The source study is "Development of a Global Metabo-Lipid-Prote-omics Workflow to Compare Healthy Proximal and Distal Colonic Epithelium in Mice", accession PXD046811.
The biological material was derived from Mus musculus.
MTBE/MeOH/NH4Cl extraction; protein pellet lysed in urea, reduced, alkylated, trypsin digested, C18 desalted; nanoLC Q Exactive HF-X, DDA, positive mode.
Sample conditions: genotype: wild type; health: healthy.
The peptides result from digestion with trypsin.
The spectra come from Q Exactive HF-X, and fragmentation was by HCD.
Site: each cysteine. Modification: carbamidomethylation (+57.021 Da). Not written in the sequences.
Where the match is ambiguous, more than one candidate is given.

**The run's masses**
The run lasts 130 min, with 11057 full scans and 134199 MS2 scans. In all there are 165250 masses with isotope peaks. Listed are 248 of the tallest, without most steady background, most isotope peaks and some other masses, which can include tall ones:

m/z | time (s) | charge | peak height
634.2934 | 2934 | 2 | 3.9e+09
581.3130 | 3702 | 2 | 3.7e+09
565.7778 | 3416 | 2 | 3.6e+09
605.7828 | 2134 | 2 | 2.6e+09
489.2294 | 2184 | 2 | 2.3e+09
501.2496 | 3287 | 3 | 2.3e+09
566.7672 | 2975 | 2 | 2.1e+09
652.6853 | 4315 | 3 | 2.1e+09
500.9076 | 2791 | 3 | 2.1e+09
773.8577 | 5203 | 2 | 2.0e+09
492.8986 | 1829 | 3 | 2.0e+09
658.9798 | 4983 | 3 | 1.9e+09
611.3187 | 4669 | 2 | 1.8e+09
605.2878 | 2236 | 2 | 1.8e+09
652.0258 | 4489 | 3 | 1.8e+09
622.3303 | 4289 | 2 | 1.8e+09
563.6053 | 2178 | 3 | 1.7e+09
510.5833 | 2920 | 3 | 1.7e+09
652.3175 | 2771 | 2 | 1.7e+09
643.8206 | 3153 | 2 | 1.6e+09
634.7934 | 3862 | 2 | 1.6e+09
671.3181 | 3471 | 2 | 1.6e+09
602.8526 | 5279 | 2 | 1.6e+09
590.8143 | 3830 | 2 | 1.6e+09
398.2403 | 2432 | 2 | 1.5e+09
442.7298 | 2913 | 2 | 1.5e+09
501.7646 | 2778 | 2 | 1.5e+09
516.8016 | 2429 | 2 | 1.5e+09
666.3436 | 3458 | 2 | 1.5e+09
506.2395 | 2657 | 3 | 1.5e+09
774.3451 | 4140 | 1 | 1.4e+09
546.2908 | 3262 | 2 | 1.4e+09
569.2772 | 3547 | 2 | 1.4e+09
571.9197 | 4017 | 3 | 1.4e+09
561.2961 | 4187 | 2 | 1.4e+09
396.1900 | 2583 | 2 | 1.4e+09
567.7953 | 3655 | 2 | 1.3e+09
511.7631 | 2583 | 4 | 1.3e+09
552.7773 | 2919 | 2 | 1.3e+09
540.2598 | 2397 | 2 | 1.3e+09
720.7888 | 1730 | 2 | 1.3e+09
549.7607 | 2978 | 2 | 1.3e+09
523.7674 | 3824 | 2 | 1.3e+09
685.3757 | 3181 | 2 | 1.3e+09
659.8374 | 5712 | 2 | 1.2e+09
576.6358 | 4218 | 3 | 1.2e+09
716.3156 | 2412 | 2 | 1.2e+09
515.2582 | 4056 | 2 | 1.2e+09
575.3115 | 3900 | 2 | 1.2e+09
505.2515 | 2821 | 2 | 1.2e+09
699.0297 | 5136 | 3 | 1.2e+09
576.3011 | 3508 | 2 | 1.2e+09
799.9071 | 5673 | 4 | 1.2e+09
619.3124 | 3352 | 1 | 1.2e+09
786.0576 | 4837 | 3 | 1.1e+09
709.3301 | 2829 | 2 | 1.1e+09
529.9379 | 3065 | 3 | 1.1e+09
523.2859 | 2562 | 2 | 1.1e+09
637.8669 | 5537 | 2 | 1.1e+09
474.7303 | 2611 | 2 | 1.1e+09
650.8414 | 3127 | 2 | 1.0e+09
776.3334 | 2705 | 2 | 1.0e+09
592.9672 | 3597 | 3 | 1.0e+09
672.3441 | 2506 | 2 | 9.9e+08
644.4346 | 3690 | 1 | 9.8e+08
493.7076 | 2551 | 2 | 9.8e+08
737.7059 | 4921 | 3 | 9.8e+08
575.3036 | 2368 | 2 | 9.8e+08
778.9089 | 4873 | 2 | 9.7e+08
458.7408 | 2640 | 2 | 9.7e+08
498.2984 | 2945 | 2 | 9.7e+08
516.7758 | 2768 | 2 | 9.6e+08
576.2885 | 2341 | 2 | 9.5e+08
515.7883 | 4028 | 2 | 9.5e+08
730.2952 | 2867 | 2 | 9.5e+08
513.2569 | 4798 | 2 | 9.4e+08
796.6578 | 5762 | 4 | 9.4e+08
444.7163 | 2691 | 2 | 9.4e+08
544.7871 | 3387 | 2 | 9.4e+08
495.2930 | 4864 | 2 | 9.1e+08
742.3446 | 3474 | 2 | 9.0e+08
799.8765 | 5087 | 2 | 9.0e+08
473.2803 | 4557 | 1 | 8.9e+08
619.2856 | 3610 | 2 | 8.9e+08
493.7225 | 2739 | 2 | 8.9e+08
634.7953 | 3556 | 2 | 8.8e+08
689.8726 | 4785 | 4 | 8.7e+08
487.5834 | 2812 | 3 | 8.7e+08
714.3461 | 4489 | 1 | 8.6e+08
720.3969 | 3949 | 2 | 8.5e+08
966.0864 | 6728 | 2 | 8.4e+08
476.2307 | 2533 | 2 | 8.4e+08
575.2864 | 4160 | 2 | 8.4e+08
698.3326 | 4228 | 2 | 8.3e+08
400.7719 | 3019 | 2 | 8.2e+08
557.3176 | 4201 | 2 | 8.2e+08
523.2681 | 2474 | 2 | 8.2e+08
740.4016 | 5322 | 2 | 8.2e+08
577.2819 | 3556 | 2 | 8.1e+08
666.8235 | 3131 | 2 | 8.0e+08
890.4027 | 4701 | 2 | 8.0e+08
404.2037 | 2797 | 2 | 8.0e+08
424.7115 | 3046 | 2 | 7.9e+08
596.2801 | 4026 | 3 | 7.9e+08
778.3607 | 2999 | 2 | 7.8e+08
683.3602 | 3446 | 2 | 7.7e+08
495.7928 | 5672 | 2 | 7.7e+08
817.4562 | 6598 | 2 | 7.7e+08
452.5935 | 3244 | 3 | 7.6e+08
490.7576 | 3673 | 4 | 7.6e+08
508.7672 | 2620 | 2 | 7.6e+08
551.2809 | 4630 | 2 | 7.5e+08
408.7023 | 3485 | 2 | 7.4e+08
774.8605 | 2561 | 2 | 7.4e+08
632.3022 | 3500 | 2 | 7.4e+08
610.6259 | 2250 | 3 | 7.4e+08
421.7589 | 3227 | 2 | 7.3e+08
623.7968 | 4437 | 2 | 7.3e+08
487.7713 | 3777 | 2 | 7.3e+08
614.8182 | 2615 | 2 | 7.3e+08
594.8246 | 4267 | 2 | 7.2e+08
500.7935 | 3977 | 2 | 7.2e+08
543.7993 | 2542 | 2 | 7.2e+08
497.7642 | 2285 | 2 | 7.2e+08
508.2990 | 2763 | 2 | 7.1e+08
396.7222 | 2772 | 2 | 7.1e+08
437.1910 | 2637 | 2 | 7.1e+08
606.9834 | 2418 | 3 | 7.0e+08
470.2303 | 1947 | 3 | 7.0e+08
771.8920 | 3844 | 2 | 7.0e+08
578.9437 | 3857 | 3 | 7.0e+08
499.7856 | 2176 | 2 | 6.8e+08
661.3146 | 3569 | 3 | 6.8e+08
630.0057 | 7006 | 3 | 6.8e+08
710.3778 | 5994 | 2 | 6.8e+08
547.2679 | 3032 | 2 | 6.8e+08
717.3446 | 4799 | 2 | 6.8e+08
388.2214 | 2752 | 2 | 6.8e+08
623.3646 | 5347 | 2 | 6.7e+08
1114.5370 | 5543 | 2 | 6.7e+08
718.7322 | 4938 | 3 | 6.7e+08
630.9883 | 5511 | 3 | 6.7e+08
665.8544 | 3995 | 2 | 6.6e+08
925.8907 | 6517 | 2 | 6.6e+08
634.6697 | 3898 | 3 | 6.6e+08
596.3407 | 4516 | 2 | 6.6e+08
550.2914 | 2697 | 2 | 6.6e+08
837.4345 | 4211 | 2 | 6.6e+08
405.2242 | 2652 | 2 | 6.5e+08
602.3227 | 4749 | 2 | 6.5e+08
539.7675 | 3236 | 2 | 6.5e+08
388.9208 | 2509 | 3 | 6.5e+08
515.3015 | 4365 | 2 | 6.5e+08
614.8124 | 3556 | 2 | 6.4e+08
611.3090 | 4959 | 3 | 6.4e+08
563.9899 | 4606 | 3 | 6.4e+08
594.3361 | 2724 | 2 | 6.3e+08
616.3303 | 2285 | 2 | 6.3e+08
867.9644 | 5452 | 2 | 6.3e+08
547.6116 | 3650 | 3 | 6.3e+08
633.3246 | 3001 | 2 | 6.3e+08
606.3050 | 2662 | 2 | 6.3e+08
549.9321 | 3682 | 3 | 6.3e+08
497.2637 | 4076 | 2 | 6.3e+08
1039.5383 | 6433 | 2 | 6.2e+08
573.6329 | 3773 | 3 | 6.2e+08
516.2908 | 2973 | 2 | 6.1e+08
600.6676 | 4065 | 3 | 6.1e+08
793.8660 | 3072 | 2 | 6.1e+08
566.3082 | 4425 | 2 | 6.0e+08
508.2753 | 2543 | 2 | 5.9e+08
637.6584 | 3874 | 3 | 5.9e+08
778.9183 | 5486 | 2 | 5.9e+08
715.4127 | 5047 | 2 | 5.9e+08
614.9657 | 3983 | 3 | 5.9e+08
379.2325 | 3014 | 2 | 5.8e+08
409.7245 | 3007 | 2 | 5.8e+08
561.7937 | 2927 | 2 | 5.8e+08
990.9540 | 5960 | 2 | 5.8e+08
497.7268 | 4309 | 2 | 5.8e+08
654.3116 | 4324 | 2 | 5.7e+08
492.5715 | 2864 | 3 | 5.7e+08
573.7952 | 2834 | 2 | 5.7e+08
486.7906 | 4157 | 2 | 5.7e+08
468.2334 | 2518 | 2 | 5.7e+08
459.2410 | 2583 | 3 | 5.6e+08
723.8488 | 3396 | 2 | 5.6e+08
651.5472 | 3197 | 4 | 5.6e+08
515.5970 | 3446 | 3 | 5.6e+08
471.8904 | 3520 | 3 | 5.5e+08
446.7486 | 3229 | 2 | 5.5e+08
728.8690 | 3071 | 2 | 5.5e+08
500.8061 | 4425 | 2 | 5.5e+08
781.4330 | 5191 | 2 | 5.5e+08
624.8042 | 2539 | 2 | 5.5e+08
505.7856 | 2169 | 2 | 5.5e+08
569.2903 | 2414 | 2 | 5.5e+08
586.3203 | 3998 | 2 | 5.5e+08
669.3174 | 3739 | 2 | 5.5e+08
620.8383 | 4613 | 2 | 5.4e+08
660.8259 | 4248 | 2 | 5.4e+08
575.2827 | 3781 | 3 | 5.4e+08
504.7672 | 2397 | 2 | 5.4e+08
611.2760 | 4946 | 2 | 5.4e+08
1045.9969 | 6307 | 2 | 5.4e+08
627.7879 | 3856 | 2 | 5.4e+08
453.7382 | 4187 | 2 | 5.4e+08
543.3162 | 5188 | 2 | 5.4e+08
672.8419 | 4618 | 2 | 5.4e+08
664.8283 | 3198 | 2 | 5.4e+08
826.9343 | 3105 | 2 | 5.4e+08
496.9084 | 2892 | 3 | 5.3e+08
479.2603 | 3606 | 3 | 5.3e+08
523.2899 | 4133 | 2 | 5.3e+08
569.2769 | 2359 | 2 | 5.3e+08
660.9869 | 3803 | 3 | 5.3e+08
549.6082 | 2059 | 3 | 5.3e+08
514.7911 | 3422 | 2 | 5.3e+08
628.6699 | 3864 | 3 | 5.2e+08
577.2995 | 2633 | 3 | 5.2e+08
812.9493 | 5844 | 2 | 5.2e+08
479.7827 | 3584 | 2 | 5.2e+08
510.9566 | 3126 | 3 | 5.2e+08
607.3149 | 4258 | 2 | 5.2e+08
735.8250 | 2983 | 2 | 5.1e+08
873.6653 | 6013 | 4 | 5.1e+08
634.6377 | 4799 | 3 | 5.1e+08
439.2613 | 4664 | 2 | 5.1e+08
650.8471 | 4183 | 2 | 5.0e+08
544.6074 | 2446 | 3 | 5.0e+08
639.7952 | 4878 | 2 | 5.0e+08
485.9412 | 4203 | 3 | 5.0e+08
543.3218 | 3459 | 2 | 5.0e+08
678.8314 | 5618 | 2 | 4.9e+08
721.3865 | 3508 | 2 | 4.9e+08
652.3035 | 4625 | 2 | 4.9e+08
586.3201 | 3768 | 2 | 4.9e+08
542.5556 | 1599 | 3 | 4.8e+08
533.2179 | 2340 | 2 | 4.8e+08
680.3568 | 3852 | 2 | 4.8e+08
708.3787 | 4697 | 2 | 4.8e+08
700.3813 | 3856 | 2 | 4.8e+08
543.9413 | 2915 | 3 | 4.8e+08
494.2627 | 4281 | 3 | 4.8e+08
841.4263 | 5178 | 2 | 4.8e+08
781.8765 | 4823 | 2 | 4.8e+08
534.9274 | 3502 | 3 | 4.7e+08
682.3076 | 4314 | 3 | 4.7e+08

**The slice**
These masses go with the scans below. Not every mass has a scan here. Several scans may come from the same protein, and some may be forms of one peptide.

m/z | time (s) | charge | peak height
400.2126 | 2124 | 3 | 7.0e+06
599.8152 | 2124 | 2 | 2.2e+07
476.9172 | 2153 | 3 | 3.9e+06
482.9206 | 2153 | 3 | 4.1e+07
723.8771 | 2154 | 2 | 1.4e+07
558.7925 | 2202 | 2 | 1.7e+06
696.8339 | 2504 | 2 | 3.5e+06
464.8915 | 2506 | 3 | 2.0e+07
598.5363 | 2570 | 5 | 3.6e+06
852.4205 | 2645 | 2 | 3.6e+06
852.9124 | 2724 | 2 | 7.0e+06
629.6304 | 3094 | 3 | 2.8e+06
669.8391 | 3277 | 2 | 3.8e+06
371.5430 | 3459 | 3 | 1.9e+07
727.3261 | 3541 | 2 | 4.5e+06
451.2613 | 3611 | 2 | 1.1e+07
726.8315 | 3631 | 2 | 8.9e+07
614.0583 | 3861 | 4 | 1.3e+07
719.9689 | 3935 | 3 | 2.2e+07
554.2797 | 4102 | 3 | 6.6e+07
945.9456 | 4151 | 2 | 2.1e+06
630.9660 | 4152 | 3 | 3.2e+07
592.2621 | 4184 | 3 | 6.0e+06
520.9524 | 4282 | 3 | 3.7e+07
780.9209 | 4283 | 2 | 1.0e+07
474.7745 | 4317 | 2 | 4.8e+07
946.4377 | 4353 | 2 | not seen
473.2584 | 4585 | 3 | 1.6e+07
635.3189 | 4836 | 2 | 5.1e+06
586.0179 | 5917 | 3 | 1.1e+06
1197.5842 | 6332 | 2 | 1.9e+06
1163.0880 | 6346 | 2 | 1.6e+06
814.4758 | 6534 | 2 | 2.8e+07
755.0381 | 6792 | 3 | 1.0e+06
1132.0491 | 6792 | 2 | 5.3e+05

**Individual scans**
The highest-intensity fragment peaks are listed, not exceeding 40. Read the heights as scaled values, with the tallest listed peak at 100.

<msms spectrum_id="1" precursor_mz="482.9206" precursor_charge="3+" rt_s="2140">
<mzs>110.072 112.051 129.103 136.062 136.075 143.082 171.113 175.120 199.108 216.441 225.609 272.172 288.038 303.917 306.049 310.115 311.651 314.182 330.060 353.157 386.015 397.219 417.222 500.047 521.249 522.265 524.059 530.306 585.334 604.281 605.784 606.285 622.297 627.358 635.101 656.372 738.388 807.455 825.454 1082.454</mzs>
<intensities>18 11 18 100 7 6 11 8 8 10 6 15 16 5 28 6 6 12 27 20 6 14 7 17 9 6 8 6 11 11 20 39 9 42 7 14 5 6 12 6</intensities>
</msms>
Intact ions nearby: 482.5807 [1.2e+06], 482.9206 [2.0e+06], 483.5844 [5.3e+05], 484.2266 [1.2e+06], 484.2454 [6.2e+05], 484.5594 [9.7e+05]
Matches:
* HSQPATPTPLQNR (prob. 99%)
Annotation: 627.358: y5, 353.157: b3, 110.072: immonium H, 314.182: y5(2+), 825.454: y7, 604.281: b6-H2O, 622.297: b6, 521.249: b5, 175.120: y1, 417.222: y3, 225.609: b4(2+), 530.306: y4, 311.651: b6(2+), 807.455: y7-H2O

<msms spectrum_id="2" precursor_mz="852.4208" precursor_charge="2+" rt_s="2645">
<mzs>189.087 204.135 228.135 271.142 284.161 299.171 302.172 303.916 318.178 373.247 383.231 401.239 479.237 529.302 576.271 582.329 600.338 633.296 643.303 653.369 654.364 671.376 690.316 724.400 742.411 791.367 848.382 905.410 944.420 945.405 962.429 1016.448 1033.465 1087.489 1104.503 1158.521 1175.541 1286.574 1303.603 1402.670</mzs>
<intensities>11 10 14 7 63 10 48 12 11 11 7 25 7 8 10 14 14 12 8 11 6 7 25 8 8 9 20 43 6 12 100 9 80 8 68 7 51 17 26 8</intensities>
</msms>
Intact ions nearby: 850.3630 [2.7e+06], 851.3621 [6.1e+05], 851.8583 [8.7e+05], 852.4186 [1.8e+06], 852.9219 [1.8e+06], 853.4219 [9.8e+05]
Matches:
* TSIVQAAAGGGTGGGSNNGK (prob. 99%)
Annotation: 962.429: y12, 1033.465: y13, 1104.503: y14, 284.161: b3-H2O, 1175.541: y15, 302.172: b3, 905.410: y11, 1303.603: y16, 401.239: b4, 690.316: y8, 848.382: y10, 1286.574: y16-NH3, 600.338: b6, 228.135: internal-VQ, 582.329: b6-H2O, 633.296: y7, 945.405: y12-NH3, 189.087: b2, 373.247: a4, 653.369: b7-H2O, 318.178: y3, 204.135: y2, 576.271: y6, 299.171: internal-VQA, 791.367: y9, 1016.448: y13-NH3, 529.302: b5, 643.303: y16-H2O(2+), 742.411: b8, 1087.489: y14-NH3, 1402.670: y17, 724.400: b8-H2O, 671.376: b7, 383.231: b4-H2O, 1158.521: y15-NH3, 271.142: internal-QAA, 944.420: y12-H2O

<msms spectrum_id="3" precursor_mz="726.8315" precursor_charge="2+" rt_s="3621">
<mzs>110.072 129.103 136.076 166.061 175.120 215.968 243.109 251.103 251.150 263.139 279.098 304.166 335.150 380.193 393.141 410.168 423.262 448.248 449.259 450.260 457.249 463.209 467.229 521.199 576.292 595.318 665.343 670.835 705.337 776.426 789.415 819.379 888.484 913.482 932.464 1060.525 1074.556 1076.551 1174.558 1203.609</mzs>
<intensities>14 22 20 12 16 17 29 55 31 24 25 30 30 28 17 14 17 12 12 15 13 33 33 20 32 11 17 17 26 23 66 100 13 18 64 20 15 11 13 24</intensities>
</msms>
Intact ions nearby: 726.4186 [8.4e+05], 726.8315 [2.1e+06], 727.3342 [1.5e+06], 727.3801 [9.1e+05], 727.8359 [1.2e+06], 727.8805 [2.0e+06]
Matches:
* DYNQLNELQCR (prob. 99%)
Annotation: 819.379: y6, 932.464: y7, 251.103: a2, 463.209: y3, 576.292: y4, 335.150: y2, 243.109: internal-NQ, 705.337: y5, 279.098: b2, 521.199: b4, 136.076: immonium Y, 1060.525: y8, 393.141: b3, 175.120: y1, 1174.558: y9
Further peaks fit a co-eluting peptide: IHEWVPPSTPYK (2+, m/z 727.37): 251.150: b2, 380.193: b3, 665.343: b5, 789.415: y7, 888.484: y8, 1074.556: y9, 1203.609: y10

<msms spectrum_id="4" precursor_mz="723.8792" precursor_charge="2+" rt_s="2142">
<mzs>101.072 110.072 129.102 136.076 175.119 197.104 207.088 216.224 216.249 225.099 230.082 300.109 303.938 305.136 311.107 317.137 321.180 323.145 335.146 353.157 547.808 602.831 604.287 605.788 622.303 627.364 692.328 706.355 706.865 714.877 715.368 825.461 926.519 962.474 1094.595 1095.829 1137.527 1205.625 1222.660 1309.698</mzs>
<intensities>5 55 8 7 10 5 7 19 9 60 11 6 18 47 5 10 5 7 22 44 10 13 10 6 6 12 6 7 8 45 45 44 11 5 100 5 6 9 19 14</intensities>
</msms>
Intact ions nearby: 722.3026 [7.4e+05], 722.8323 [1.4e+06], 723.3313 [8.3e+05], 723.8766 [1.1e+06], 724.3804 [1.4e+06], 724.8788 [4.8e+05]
The same neutral mass as scan 1, at another charge and at about the same time. Shared peaks include that scan's b3, b6, y1, y5 and y7.
Matches:
* HSQPATPTPLQNR (prob. 99%)
Annotation: 1094.595: y10, 225.099: b2, 110.072: immonium H, 715.368: p-NH3(2+), 714.877: p-H2O(2+), 353.157: b3, 825.461: y7, 335.146: b3-H2O, 1222.660: y11, 1309.698: y12, 602.831: y11-H2O(2+), 627.364: y5, 926.519: y8, 604.287: b6-H2O, 175.119: y1, 547.808: y10(2+), 1205.625: y11-NH3, 207.088: b2-H2O, 622.303: b6, 101.072: immonium Q, 197.104: a2

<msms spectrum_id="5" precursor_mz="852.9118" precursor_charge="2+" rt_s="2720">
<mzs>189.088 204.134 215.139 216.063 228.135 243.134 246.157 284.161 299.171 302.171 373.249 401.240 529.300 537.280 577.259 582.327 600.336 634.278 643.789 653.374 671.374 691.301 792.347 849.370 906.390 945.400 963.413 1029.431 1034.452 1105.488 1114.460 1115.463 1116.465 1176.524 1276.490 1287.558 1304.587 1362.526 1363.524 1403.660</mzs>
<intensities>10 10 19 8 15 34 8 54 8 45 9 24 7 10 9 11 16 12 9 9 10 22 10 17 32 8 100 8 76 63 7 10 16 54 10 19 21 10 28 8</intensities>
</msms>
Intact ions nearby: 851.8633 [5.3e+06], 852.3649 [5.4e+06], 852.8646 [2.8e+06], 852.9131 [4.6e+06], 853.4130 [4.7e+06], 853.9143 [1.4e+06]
Relative to scan 2, the neutral mass is about 0.98 Da heavier. The peaks in common include scan 2's b2, b3, b4, b5, b6, b7 and y2. Shifted by that mass: scan 2's y6 to 577.259, y7 to 634.278, y8 to 691.301, y9 to 792.347, y10 to 849.370.
Matches:
* TSIVQAAAGGGTGGGSNN[Deamidated]GK (prob. 85%)
* TSIVQAAAGGGTGGGSN[Deamidated]NGK (prob. 10%)
Annotation for the leading candidate: 963.413: y12, 1034.452: y13, 1105.488: y14, 1176.524: y15, 284.161: b3-H2O, 302.171: b3, 906.390: y11, 401.240: b4, 691.301: y8, 1304.587: y16, 1287.558: y16-NH3, 849.370: y10, 600.336: b6, 228.135: internal-VQ, 634.278: y7, 582.327: b6-H2O, 189.088: b2, 792.347: y9, 671.374: b7, 204.134: y2, 577.259: y6, 643.789: y16-H2O(2+), 1403.660: y17, 299.171: internal-VQA, 945.400: y12-H2O, 529.300: b5

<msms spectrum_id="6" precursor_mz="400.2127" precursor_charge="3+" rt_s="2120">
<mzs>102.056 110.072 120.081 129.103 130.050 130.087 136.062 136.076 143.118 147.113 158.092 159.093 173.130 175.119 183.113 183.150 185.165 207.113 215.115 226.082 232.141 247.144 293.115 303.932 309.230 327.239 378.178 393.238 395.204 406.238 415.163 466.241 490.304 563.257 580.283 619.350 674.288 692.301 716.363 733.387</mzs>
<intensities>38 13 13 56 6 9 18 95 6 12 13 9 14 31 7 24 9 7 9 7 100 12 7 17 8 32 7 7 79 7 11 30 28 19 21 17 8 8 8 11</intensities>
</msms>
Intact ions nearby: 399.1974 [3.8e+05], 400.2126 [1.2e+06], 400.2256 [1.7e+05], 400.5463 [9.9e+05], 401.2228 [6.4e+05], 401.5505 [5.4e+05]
Matches:
* KVVYENAYGR (prob. 99%)
Annotation: 232.141: y2, 136.076: immonium Y, 395.204: y3, 102.056: immonium E, 327.239: b3, 175.119: y1, 466.241: y4, 490.304: b4, 580.283: y5, 563.257: y5-NH3, 619.350: b5, 158.092: y1-NH3, 733.387: b6, 215.115: y2-NH3, 716.363: b6-NH3, 309.230: b3-H2O, 692.301: y6-NH3, 293.115: internal-YE, 378.178: y3-NH3

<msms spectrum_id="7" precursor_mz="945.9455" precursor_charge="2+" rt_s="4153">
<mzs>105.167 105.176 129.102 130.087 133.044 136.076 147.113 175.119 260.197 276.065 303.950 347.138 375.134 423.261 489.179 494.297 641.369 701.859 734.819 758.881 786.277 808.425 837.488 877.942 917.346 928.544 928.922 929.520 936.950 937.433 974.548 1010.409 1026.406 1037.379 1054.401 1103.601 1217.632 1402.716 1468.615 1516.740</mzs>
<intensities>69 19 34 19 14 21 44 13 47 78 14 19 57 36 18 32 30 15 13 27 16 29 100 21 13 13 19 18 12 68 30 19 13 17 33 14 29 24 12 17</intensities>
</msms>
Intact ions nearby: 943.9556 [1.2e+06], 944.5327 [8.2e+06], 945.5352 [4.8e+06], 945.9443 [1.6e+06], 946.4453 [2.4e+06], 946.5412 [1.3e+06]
Matches:
* CDVNGQNEHPVFAYLK (prob. 99%)
Annotation: 837.488: y7, 276.065: b2, 937.433: p-NH3(2+), 375.134: b3, 260.197: y2, 147.113: y1, 423.261: y3, 129.102: y1-H2O, 1054.401: b9, 494.297: y4, 641.369: y5, 974.548: y8, 1217.632: y10, 758.881: y13(2+), 1402.716: y12, 136.076: immonium Y, 347.138: a3, 130.087: y1-NH3, 489.179: b4, 1037.379: b9-NH3, 701.859: y12(2+), 133.044: a1, 1026.406: a9, 734.819: b13(2+), 917.346: b8

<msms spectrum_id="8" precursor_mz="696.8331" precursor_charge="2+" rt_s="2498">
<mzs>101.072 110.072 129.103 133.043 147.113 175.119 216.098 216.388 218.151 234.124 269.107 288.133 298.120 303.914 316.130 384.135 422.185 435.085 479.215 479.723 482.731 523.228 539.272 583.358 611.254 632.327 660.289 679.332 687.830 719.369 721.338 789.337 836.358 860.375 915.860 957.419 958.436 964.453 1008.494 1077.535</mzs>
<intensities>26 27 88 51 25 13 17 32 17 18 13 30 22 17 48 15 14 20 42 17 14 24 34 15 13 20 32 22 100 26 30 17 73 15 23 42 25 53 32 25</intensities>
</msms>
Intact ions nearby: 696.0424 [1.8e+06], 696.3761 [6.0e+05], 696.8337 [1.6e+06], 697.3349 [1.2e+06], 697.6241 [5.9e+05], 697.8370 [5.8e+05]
Matches:
* EWLKDTCGANAK (prob. 99%)
Annotation: 687.830: p-H2O(2+), 129.103: y1-H2O, 836.358: y8, 964.453: y9, 133.043: immonium C(cam), 316.130: b2, 539.272: y10(2+), 288.133: a2, 721.338: y7, 1077.535: y10, 147.113: y1, 298.120: b2-H2O, 218.151: y2, 482.731: y9(2+)

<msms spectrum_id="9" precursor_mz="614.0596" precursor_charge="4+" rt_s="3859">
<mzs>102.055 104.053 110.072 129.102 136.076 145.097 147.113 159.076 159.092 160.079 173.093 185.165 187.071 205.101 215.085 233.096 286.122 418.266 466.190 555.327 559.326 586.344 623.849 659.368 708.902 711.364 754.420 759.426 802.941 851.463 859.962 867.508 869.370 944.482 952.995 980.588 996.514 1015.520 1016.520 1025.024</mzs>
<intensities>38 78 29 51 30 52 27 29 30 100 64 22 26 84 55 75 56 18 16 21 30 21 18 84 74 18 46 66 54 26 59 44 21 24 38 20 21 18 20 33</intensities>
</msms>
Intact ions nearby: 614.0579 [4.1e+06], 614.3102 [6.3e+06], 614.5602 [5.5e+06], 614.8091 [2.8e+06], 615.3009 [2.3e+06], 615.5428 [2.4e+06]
Matches:
* MTATGSGENSTVAEHLIAQHSAIK (prob. 99%)
Annotation: 205.101: a2, 659.368: y12(2+), 104.053: immonium M, 233.096: b2, 708.902: y13(2+), 759.426: y14(2+), 173.093: internal-TA, 859.962: y16(2+), 286.122: b3-H2O, 215.085: b2-H2O, 802.941: y15(2+), 145.097: internal-TA-CO, 129.102: y1-H2O, 754.420: y7, 867.508: y8, 952.995: y18(2+), 102.055: immonium E, 1025.024: y20(2+), 559.326: y10(2+), 159.076: internal-TG, 110.072: immonium H, 147.113: y1, 187.071: internal-GE, 944.482: y18-NH3(2+), 555.327: y5, 996.514: y19(2+), 980.588: y9, 418.266: y4, 623.849: y11(2+)

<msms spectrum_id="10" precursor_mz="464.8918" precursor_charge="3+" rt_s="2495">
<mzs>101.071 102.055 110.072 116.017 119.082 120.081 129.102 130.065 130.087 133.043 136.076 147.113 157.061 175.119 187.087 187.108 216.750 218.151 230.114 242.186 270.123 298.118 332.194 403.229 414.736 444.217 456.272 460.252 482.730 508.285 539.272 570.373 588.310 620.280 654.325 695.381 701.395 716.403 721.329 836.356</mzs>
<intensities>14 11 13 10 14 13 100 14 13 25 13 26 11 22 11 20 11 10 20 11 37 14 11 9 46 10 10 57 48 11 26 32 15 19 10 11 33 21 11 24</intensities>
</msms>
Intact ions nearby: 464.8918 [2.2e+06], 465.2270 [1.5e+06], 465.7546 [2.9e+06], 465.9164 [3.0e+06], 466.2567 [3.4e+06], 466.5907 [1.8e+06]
Same neutral mass as scan 8, at another charge and at about the same time. Recurring here: that scan's y1, y2, y7, y8, y9(2+) and y10(2+).
Matches:
* EWLKDTCGANAK (prob. 99%)
Annotation: 129.102: y1-H2O, 460.252: y5, 482.730: y9(2+), 539.272: y10(2+), 147.113: y1, 133.043: immonium C(cam), 836.356: y8, 620.280: y6, 298.118: b2-H2O, 130.087: y1-NH3, 102.055: a1, 721.329: y7, 332.194: y3, 218.151: y2, 654.325: b5-H2O, 403.229: y4

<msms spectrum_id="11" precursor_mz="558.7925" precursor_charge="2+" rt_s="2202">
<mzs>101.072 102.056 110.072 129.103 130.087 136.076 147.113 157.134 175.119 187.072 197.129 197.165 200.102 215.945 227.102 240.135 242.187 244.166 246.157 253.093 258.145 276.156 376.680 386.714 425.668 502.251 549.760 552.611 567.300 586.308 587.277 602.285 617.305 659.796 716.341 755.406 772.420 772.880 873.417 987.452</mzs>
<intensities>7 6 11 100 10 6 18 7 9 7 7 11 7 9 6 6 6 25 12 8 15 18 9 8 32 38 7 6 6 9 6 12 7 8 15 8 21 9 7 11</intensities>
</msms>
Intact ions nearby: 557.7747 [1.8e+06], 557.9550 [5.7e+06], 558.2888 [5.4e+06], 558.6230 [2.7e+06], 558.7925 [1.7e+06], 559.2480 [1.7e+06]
Matches: unassigned

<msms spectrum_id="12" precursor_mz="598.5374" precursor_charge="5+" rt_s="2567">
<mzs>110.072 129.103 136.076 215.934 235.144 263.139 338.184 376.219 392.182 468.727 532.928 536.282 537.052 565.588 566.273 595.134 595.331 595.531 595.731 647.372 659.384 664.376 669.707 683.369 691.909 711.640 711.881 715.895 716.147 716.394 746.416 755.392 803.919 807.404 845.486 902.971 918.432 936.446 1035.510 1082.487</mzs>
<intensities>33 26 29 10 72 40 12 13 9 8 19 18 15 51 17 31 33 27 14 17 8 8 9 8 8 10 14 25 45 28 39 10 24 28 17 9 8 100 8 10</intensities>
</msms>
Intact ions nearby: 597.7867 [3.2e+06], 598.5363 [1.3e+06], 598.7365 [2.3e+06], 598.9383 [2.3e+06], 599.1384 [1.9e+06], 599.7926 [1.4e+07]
Matches:
* KPVRPHIVEKPTPSGPSGAAHVSGSQIVR (prob. 90%)
Annotation: 746.416: y7, 110.072: immonium H, 595.331: p-NH3(5+) M+1, 595.134: p-NH3(5+), 595.531: p-NH3(5+) M+2, 803.919: y17(2+), 536.282: y17(3+), 845.486: y8, 711.881: y15(2+), 595.731: p-NH3(5+) M+3, 755.392: y16(2+), 669.707: b20(3+), 902.971: y19(2+), 659.384: y6, 683.369: y14(2+), 691.909: b12(2+)

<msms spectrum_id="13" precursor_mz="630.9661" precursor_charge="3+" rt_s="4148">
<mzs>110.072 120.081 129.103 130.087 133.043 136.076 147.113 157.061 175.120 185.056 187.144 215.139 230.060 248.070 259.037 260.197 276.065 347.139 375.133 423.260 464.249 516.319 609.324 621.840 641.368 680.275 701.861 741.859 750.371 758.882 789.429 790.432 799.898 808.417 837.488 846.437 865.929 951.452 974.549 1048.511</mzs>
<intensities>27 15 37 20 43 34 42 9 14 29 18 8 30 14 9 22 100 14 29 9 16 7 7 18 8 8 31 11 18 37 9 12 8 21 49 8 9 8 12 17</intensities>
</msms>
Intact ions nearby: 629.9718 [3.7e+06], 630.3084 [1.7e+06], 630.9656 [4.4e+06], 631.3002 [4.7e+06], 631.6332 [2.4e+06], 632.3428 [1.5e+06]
The same neutral mass as scan 7, at another charge and at about the same time. The peaks in common include scan 7's y1, y2, y3, y5, y7, y8, y12(2+) and y13(2+).
Matches:
* CDVNGQNEHPVFAYLK (prob. 99%)
Annotation: 276.065: b2, 837.488: y7, 133.043: a1, 147.113: y1, 758.882: y13(2+), 129.103: y1-H2O, 136.076: immonium Y, 701.861: y12(2+), 375.133: b3, 110.072: immonium H, 260.197: y2, 808.417: y14(2+), 130.087: y1-NH3, 750.371: y13-NH3(2+), 120.081: immonium F, 347.139: a3, 248.070: a2, 974.549: y8, 865.929: y15(2+), 423.260: y3, 641.368: y5, 799.898: y14-NH3(2+), 609.324: y10(2+)

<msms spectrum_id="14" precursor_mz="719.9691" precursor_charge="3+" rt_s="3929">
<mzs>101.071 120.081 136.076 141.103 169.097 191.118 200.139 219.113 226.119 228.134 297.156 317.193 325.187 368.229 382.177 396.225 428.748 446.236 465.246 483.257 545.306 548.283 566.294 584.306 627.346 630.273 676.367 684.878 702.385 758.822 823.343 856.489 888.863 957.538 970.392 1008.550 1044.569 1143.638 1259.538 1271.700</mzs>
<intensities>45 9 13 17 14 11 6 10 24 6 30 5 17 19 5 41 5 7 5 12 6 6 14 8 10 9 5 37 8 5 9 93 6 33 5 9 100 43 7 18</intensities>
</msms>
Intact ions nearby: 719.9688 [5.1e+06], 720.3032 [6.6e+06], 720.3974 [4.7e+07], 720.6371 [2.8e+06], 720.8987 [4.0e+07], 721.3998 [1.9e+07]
Matches:
* AFYMEEGAPYCERDYEK (prob. 90%)
Annotation: 136.076: immonium Y, 191.118: a2, 219.113: b2, 120.081: immonium F, 823.343: y13(2+), 630.273: y9(2+), 1259.538: y9, 888.863: y14(2+), 382.177: b3, 758.822: y12(2+), 970.392: y15(2+)
Further peaks fit a co-eluting peptide: APQVSTPTLVEAAR (2+, m/z 720.40): 169.097: b2, 297.156: b3, 317.193: y3, 396.225: b4, 446.236: y4, 483.257: b5, 545.306: y5, 584.306: b6, 856.489: y8, 957.538: y9, 1044.569: y10, 1143.638: y11, 1271.700: y12

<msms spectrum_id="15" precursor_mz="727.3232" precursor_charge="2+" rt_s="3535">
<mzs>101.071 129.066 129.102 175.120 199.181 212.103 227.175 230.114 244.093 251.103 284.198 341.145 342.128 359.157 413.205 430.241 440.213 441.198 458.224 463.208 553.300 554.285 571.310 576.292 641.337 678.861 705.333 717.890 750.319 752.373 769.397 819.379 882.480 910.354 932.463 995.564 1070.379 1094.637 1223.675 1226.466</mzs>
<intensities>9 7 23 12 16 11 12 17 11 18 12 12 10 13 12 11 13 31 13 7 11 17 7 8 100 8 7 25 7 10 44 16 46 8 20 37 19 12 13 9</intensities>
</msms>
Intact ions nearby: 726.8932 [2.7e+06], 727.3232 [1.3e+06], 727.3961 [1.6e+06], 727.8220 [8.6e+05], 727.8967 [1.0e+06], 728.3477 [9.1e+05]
Compared with scan 3, the neutral mass is about 0.98 Da heavier. The peaks in common include scan 3's y1, y3, y4, y5, y6 and y7.
Matches:
* DYN[Deamidated]QLNELQCR (prob. 80%)
* DYNQ[Deamidated]LNELQCR (prob. 5%)
Annotation for the leading candidate: 932.463: y7, 251.103: a2, 819.379: y6, 458.224: y7-NH3(2+), 175.120: y1, 101.071: immonium Q, 576.292: y4, 705.333: y5, 463.208: y3

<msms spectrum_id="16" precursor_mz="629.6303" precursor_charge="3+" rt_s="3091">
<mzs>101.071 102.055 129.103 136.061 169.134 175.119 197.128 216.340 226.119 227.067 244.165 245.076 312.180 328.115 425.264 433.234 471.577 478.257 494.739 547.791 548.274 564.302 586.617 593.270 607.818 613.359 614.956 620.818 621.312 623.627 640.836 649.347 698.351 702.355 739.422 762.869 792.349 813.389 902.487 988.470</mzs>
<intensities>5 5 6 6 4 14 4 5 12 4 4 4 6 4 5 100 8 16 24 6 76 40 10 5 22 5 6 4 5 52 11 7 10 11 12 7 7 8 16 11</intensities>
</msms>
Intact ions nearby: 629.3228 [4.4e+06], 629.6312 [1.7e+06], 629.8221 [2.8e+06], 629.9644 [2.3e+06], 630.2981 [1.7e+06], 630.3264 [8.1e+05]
Matches:
* EDTEDWRPRPGTGQSR (prob. 90%)
Annotation: 548.274: y5, 623.627: p-H2O(3+), 478.257: y9(2+), 175.119: y1, 702.355: y7, 640.836: y11-NH3(2+), 698.351: y12-NH3(2+), 586.617: y15(3+), 813.389: y14-NH3(2+), 762.869: y13-NH3(2+), 649.347: y11(2+), 547.791: y10-NH3(2+), 593.270: b9(2+), 101.071: immonium Q, 102.055: a1, 245.076: b2, 328.115: b3-H2O, 227.067: b2-H2O

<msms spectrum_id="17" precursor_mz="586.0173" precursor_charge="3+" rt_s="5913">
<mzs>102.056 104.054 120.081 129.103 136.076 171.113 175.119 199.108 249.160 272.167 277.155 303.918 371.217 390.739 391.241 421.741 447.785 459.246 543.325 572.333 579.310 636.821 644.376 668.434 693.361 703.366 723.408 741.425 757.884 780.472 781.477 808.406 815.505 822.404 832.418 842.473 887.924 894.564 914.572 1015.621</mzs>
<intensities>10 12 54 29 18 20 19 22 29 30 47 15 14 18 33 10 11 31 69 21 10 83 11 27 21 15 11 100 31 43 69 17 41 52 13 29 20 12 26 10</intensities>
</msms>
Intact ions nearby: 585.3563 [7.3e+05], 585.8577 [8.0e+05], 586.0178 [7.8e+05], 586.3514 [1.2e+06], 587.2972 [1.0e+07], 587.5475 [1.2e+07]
Matches:
* KVLVLDFVTPTPLGTR (prob. 90%)
Annotation: 741.425: y7, 543.325: y5, 120.081: immonium F, 815.505: b7, 272.167: y5(2+), 842.473: y8, 668.434: b6, 914.572: b8, 175.119: y1, 371.217: y7(2+), 644.376: y6, 421.741: y8(2+), 1015.621: b9

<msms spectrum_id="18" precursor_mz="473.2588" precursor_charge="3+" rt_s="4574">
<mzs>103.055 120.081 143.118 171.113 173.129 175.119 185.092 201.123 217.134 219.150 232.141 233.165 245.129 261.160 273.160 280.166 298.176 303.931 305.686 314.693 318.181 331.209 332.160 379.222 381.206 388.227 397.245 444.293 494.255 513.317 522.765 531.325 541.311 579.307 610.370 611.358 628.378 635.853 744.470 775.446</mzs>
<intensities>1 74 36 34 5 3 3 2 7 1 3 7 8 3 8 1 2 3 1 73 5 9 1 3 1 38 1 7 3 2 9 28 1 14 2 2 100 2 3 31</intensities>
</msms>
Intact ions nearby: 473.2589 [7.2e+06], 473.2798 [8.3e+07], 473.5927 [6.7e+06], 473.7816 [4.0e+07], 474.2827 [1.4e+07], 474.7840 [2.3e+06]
Matches:
* FLIGPEGEPFRR (prob. 99%)
Annotation: 120.081: immonium F, 579.307: y10(2+), 522.765: y9(2+), 233.165: a2, 175.119: y1, 261.160: b2, 494.255: y8(2+), 635.853: y11(2+), 381.206: y6(2+)

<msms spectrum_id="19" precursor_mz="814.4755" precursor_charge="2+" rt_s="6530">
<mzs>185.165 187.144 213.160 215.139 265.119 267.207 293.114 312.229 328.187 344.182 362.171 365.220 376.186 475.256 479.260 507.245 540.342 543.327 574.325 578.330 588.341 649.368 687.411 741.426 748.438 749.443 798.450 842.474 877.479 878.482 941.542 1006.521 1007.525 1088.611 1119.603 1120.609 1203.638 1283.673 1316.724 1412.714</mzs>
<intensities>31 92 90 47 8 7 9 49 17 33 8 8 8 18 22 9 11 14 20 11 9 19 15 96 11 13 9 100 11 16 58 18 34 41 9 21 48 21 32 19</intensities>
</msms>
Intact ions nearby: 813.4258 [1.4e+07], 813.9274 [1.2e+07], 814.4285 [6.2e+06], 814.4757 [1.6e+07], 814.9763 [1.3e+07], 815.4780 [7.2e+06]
Compared with scan 17, the neutral mass is about 128.09 Da lighter. The peaks in common include that scan's y5, y7 and y8. Moved by the same mass: that scan's b6 to 540.342 (b5 here), b7 to 687.411 (b6 here).
Matches:
* VLVLDFVTPTPLGTR (prob. 99%)
Annotation: 842.474: y8, 741.426: y7, 213.160: b2, 941.542: y9, 312.229: b3, 1203.638: y11, 1088.611: y10, 1316.724: y12, 185.165: a2, 475.256: internal-VLDF, 328.187: internal-VLD, 687.411: b6, 543.327: y5, 540.342: b5, 376.186: internal-LDF, 362.171: internal-DFV

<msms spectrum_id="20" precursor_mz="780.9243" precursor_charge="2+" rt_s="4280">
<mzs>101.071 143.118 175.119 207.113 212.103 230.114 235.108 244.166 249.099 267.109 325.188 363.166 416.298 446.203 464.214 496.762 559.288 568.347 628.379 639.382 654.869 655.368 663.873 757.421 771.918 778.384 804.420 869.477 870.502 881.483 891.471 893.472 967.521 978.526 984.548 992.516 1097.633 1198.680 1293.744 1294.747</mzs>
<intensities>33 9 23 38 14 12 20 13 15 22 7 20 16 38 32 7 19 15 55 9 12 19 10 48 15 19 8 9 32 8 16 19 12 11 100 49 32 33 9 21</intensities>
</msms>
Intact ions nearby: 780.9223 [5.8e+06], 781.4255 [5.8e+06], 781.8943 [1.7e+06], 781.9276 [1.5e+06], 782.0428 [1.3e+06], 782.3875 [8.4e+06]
Matches:
* SFQTINIEPDIKR (prob. 99%)
Annotation: 984.548: y8, 628.379: y5, 757.421: y6, 446.203: b4-H2O, 207.113: a2, 101.071: immonium Q, 1198.680: y10, 464.214: b4, 870.502: y7, 1097.633: y9, 175.119: y1, 363.166: b3, 235.108: b2, 559.288: b5-H2O, 655.368: y11-H2O(2+) M+1, 416.298: y3, 771.918: p-H2O(2+), 212.103: internal-QT-H2O, 230.114: internal-QT, 967.521: y8-NH3, 654.869: y11-H2O(2+), 663.873: y11(2+), 804.420: b7

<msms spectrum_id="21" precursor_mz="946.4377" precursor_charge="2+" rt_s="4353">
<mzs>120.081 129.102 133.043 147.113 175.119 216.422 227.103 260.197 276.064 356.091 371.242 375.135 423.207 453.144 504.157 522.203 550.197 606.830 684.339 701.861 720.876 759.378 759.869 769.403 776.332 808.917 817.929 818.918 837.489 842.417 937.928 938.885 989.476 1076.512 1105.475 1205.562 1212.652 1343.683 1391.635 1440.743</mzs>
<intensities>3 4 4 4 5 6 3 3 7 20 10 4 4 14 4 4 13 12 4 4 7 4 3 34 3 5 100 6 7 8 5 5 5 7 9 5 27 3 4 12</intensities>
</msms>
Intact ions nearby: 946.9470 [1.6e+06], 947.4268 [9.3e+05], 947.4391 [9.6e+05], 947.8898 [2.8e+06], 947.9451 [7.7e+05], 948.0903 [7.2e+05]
Compared with scan 13, this peptide measures about 0.98 Da heavier. Shared peaks include that scan's b2, b3, y1, y2, y7 and y12(2+). Shifted by that mass, divided by the ion's charge: that scan's y13(2+) to 759.378, y14(2+) to 808.917.
Matches:
* CDVN[Deamidated]GQNEHPVFAYLK (prob. 85%)
Annotation: 837.489: y7, 276.064: b2, 808.917: y14(2+), 937.928: p-NH3(2+), 133.043: a1, 147.113: y1, 375.135: b3, 759.378: y13(2+), 701.861: y12(2+), 129.102: y1-H2O, 120.081: immonium F, 260.197: y2

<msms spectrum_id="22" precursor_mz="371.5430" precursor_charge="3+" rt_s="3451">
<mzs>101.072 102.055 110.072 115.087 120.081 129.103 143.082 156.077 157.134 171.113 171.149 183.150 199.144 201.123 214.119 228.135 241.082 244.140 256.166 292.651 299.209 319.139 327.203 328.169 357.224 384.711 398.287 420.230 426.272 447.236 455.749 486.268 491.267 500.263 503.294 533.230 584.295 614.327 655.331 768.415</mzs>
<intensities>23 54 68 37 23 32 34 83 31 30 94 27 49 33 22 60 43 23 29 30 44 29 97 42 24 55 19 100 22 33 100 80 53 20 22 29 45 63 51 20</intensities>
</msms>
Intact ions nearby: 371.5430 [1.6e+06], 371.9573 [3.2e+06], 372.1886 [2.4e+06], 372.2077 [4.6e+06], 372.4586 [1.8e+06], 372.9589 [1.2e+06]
Matches:
* ITGEIMHALK (prob. 60%)
Annotation: 110.072: immonium H, 102.055: immonium E, 491.267: y9-H2O(2+), 129.103: y1-H2O, 500.263: y9(2+)

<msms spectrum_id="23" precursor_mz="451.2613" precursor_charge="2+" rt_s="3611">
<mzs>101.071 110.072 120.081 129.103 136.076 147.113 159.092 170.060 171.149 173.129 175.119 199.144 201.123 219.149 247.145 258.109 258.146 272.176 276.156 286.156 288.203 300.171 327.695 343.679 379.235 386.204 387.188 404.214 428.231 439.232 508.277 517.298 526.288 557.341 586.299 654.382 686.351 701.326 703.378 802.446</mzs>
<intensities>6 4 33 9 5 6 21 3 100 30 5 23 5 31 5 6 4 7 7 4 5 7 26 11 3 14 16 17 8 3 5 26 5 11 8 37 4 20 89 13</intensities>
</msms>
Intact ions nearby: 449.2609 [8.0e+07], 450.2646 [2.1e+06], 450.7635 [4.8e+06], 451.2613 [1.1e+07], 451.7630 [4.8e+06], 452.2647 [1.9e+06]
Matches:
* VVWLQEK (prob. 99%)
Annotation: 171.149: a2, 703.378: y5, 517.298: y4, 199.144: b2, 159.092: immonium W, 404.214: y3, 387.188: y3-NH3, 386.204: y3-H2O, 802.446: y6, 343.679: y5-NH3(2+), 129.103: y1-H2O, 428.231: internal-WLQ, 276.156: y2, 300.171: internal-WL, 272.176: internal-WL-CO, 101.071: immonium Q, 258.109: internal-QE, 147.113: y1, 286.156: internal-VW, 258.146: y2-H2O, 686.351: y5-NH3

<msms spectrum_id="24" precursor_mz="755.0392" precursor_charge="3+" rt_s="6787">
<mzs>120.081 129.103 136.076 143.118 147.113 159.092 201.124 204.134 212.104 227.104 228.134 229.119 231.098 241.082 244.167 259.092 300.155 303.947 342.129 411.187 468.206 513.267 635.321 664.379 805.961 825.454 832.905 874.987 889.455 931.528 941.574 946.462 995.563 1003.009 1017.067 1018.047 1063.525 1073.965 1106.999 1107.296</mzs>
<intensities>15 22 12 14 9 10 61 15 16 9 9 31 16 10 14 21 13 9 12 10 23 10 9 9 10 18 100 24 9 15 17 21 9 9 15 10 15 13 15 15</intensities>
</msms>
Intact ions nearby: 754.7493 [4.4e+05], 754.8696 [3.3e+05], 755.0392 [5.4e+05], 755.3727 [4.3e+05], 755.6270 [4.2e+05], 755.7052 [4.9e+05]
Matches:
* EELGGLPEDFLSSLEKAEDGK (prob. 90%)
Annotation: 832.905: y15(2+), 468.206: b5-H2O, 129.103: y1-H2O, 946.462: y18(2+), 259.092: b2, 231.098: a2, 204.134: y2, 120.081: immonium F, 1063.525: y10, 300.155: internal-ELG, 342.129: internal-PED, 241.082: b2-H2O, 411.187: b4-H2O, 228.134: internal-LGG, 147.113: y1, 889.455: y8, 1003.009: y19(2+)

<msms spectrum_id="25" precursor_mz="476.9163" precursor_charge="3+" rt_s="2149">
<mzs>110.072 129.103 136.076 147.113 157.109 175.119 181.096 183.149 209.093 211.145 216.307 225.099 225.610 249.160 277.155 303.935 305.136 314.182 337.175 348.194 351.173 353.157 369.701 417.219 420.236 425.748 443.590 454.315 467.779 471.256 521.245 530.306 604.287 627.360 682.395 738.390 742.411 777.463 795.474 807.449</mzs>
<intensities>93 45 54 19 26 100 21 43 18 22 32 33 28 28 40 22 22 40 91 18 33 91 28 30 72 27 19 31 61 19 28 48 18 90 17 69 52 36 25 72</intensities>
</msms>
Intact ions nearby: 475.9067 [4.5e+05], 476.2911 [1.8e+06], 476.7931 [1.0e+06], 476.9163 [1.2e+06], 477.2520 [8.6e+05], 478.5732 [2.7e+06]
Against scan 1, the neutral mass is about 18.01 Da lighter. The peaks in common include that scan's b3, b4(2+), b5, y1, y3, y4, y5 and y5(2+). Shifted by that mass: scan 1's y7 to 807.449.
Matches:
* HSQPATPT[Dehydrated]PLQNR (prob. 75%)
* HSQPAT[Dehydrated]PTPLQNR (prob. 15%)
Annotation for the leading candidate: 175.119: y1, 110.072: immonium H, 353.157: b3, 627.360: y5, 807.449: y7, 530.306: y4, 183.149: internal-PL-CO, 314.182: y5(2+), 225.099: b2, 351.173: b7-H2O(2+), 417.219: y3, 225.610: b4(2+), 521.245: b5, 157.109: y1-H2O, 211.145: internal-PL, 181.096: internal-PT[Dehydrated], 604.287: b6-H2O

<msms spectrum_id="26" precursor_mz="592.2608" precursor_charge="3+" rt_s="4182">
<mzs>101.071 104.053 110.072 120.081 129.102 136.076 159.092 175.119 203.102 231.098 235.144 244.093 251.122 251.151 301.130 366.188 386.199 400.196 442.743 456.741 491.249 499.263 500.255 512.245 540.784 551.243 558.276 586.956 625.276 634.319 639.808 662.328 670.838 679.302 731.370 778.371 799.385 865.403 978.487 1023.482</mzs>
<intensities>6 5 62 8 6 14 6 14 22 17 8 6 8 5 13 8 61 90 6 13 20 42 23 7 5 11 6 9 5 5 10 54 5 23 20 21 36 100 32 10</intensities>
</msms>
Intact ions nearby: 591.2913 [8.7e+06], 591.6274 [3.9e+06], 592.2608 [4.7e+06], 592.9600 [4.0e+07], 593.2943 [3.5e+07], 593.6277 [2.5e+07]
Matches:
* TEFMQDPDEEFMKK (prob. 40%)
Annotation: 203.102: a2, 231.098: b2, 1023.482: y8, 120.081: immonium F, 512.245: y8(2+), 129.102: y1-H2O, 101.071: immonium Q, 104.053: immonium M, 625.276: y10-NH3(2+)

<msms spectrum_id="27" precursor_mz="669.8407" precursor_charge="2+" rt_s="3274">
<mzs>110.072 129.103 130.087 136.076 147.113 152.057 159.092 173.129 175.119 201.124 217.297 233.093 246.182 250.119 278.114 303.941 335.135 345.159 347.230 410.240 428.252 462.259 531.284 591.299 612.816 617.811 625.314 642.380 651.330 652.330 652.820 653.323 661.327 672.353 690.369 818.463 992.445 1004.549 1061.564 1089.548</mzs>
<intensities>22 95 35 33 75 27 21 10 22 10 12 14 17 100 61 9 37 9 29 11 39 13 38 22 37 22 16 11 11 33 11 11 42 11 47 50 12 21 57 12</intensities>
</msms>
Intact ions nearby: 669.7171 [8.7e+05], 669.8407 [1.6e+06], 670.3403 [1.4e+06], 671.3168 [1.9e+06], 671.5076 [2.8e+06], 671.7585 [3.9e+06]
Matches:
* NYGWKVEDTVK (prob. 99%)
Annotation: 250.119: a2, 129.103: y1-H2O, 147.113: y1, 278.114: b2, 1061.564: y9, 818.463: y7, 690.369: y6, 661.327: p-NH3(2+), 531.284: y9(2+), 612.816: y10(2+), 335.135: b3, 130.087: y1-NH3, 136.076: immonium Y, 347.230: y3, 591.299: y5, 1004.549: y8, 159.092: immonium W, 246.182: y2, 462.259: y4, 992.445: b8, 672.353: y6-H2O, 173.129: internal-TV-CO, 201.124: internal-TV

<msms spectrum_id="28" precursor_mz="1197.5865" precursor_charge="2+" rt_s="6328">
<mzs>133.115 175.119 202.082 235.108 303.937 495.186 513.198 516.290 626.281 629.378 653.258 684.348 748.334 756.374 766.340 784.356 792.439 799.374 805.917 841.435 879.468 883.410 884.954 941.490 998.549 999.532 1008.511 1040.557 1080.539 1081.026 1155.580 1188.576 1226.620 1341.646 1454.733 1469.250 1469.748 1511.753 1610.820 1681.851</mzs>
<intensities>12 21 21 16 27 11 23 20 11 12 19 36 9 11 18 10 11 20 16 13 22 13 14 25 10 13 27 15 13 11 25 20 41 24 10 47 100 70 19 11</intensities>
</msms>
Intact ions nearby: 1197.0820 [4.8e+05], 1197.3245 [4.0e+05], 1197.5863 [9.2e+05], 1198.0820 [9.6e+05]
Matches:
* SFYDLSAVGLDGEKIDFNTFR (prob. 99%)
Annotation: 1511.753: y13, 1226.620: y10, 684.348: y5, 941.490: y17(2+), 1341.646: y11, 513.198: b4, 175.119: y1, 799.374: y6, 1188.576: p-H2O(2+), 1610.820: y14, 766.340: b7-H2O, 235.108: b2, 805.917: y14(2+), 1040.557: y8, 884.954: y16(2+), 841.435: y15(2+), 1080.539: y19(2+), 883.410: b8, 626.281: b5, 756.374: y13(2+), 495.186: b4-H2O, 1681.851: y15, 784.356: b7, 1454.733: y12

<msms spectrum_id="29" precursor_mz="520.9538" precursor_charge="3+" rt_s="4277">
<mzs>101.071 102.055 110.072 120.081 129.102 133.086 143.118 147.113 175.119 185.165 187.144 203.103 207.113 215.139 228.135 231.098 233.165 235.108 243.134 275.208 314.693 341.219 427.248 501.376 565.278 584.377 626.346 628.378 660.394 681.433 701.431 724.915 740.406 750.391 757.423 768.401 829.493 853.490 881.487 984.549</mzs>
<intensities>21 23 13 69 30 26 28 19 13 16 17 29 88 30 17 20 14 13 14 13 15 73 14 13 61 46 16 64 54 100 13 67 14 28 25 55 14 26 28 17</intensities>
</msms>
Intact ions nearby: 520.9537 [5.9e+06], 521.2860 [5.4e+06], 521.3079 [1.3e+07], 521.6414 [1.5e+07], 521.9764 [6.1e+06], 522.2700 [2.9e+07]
Same neutral mass as scan 20, in a different charge state and at about the same time. Shared peaks include scan 20's b2, y1, y5, y6 and y8.
Matches:
* SFQTINIEPDIKR (prob. 90%)
Annotation: 207.113: a2, 341.219: internal-INI, 120.081: immonium F, 628.378: y5, 757.423: y6, 102.055: immonium E, 101.071: immonium Q, 984.549: y8, 314.693: y5(2+), 175.119: y1, 235.108: b2
Further peaks fit a co-eluting peptide: IEGRPGASLPPLNLK (3+, m/z 521.31): 147.113: y1, 243.134: b2, 584.377: y5, 681.433: y6, 768.401: b8, 881.487: b9

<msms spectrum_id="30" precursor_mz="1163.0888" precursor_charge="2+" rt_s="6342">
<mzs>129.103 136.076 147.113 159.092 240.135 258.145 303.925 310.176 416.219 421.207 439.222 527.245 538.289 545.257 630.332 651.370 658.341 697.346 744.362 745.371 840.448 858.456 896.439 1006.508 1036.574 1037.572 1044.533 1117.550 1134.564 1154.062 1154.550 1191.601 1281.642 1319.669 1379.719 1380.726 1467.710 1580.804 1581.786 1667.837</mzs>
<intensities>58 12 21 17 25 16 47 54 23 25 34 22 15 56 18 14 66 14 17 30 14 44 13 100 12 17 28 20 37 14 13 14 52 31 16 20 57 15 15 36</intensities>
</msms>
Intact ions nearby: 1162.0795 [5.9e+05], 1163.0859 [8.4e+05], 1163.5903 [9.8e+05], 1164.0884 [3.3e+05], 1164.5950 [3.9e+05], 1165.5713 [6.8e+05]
Matches:
* SAEKEISLWFQPEELVEYK (prob. 99%)
Annotation: 1006.508: y8, 658.341: b6, 129.103: y1-H2O, 1467.710: y11, 545.257: b5, 310.176: y2, 1281.642: y10, 858.456: b8, 1134.564: y9, 1667.837: y13, 439.222: y3, 1319.669: b11, 745.371: b7, 1044.533: b9, 421.207: y3-H2O, 240.135: internal-EK-H2O, 416.219: b4, 527.245: b5-H2O, 147.113: y1, 1117.550: y9-NH3, 159.092: immonium W, 258.145: internal-EK, 1580.804: y12, 538.289: y4, 1191.601: b10, 840.448: b8-H2O, 651.370: y5, 1154.062: p-H2O(2+), 136.076: immonium Y

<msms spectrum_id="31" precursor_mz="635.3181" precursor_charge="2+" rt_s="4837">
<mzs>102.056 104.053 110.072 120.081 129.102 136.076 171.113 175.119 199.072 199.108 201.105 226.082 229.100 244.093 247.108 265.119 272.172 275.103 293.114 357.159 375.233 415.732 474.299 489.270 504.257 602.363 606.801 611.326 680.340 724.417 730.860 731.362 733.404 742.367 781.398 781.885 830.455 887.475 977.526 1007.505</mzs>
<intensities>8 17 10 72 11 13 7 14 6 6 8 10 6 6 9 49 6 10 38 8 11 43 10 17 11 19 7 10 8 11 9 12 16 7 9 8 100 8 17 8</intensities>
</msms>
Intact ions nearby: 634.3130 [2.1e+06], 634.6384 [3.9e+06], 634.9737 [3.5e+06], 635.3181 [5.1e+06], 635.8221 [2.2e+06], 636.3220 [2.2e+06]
Matches:
* EYFPMQVVTR (prob. 99%)
Annotation: 830.455: y7, 120.081: immonium F, 265.119: a2, 415.732: y7(2+), 293.114: b2, 602.363: y5, 104.053: immonium M, 977.526: y8, 489.270: y8(2+), 733.404: y6, 175.119: y1, 136.076: immonium Y, 375.233: y3, 275.103: b2-H2O, 102.056: a1, 357.159: internal-PMQ, 201.105: internal-PM-CO, 229.100: internal-PM

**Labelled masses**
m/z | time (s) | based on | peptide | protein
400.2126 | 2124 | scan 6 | KVVYENAYGR | Txnrd1
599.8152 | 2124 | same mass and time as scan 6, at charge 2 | KVVYENAYGR | Txnrd1
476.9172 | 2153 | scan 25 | HSQPATPT[Dehydrated]PLQNR (site uncertain) | Pdlim7
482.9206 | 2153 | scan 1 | HSQPATPTPLQNR | Pdlim7
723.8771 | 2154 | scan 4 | HSQPATPTPLQNR | Pdlim7
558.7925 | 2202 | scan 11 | no label | -
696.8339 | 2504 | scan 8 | EWLKDTCGANAK | Banf1
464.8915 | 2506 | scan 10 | EWLKDTCGANAK | Banf1
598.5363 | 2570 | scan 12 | KPVRPHIVEKPTPSGPSGAAHVSGSQIVR | Pitrm1
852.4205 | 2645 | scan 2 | TSIVQAAAGGGTGGGSNNGK | Pdlim7
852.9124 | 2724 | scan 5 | TSIVQAAAGGGTGGGSNN[Deamidated]GK (site uncertain) | Pdlim7
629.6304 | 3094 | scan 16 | EDTEDWRPRPGTGQSR | Pdlim7
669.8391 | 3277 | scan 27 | NYGWKVEDTVK | Txnrd1
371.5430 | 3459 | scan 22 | ITGEIMHALK (uncertain) | Pdlim7, if the peptide is right
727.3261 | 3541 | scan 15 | DYN[Deamidated]QLNELQCR (site uncertain) | Gpx2
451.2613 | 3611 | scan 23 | VVWLQEK | Thop1
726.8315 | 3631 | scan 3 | DYNQLNELQCR | Gpx2
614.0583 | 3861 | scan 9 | MTATGSGENSTVAEHLIAQHSAIK | Cops6
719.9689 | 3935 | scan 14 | AFYMEEGAPYCERDYEK | Pdlim7
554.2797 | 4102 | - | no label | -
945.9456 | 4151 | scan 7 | CDVNGQNEHPVFAYLK | Gpx2
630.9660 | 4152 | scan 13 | CDVNGQNEHPVFAYLK | Gpx2
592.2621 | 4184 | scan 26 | TEFMQDPDEEFMKK (only a guess) | Pdlim7, if the peptide is right
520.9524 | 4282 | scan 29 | SFQTINIEPDIKR | Gpx2
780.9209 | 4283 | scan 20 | SFQTINIEPDIKR | Gpx2
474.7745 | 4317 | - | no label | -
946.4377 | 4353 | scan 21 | CDVN[Deamidated]GQNEHPVFAYLK | Gpx2
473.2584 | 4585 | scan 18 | FLIGPEGEPFRR | Gpx2
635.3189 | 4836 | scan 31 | EYFPMQVVTR | Thop1
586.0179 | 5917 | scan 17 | KVLVLDFVTPTPLGTR | Txnrd1
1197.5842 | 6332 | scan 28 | SFYDLSAVGLDGEKIDFNTFR | a variant or close relative of Gpx2
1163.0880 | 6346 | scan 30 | SAEKEISLWFQPEELVEYK | Nme1
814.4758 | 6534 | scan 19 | VLVLDFVTPTPLGTR | Txnrd1
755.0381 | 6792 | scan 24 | EELGGLPEDFLSSLEKAEDGK | Thop1
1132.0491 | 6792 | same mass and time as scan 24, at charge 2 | EELGGLPEDFLSSLEKAEDGK | Thop1

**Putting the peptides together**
- Scans 1, 2, 4, 5, 14, 16 and 25: 4 peptides of PDZ and LIM domain protein 7 (Pdlim7, Q3TJD7). These scans cover residues 150-165, 246-278 and 378-394 of its 457 residues. Scans 22 and 26 may belong here too.
- Scans 3, 7, 13, 15, 18, 20, 21, 28 and 29: 5 peptides of Glutathione peroxidase 2 (Gpx2, Q9JHC0) or of its close relatives.
- Scans 6, 17, 19 and 27: 4 peptides of Thioredoxin reductase 1, cytoplasmic (Txnrd1, Q9JMH6). These scans cover residues 151-166, 199-209 and 238-247 of its 613 residues.
- Scans 23, 24 and 31: 3 peptides of Thimet oligopeptidase (Thop1, Q8C1A5). These scans cover residues 122-128, 194-214 and 358-367 of its 687 residues.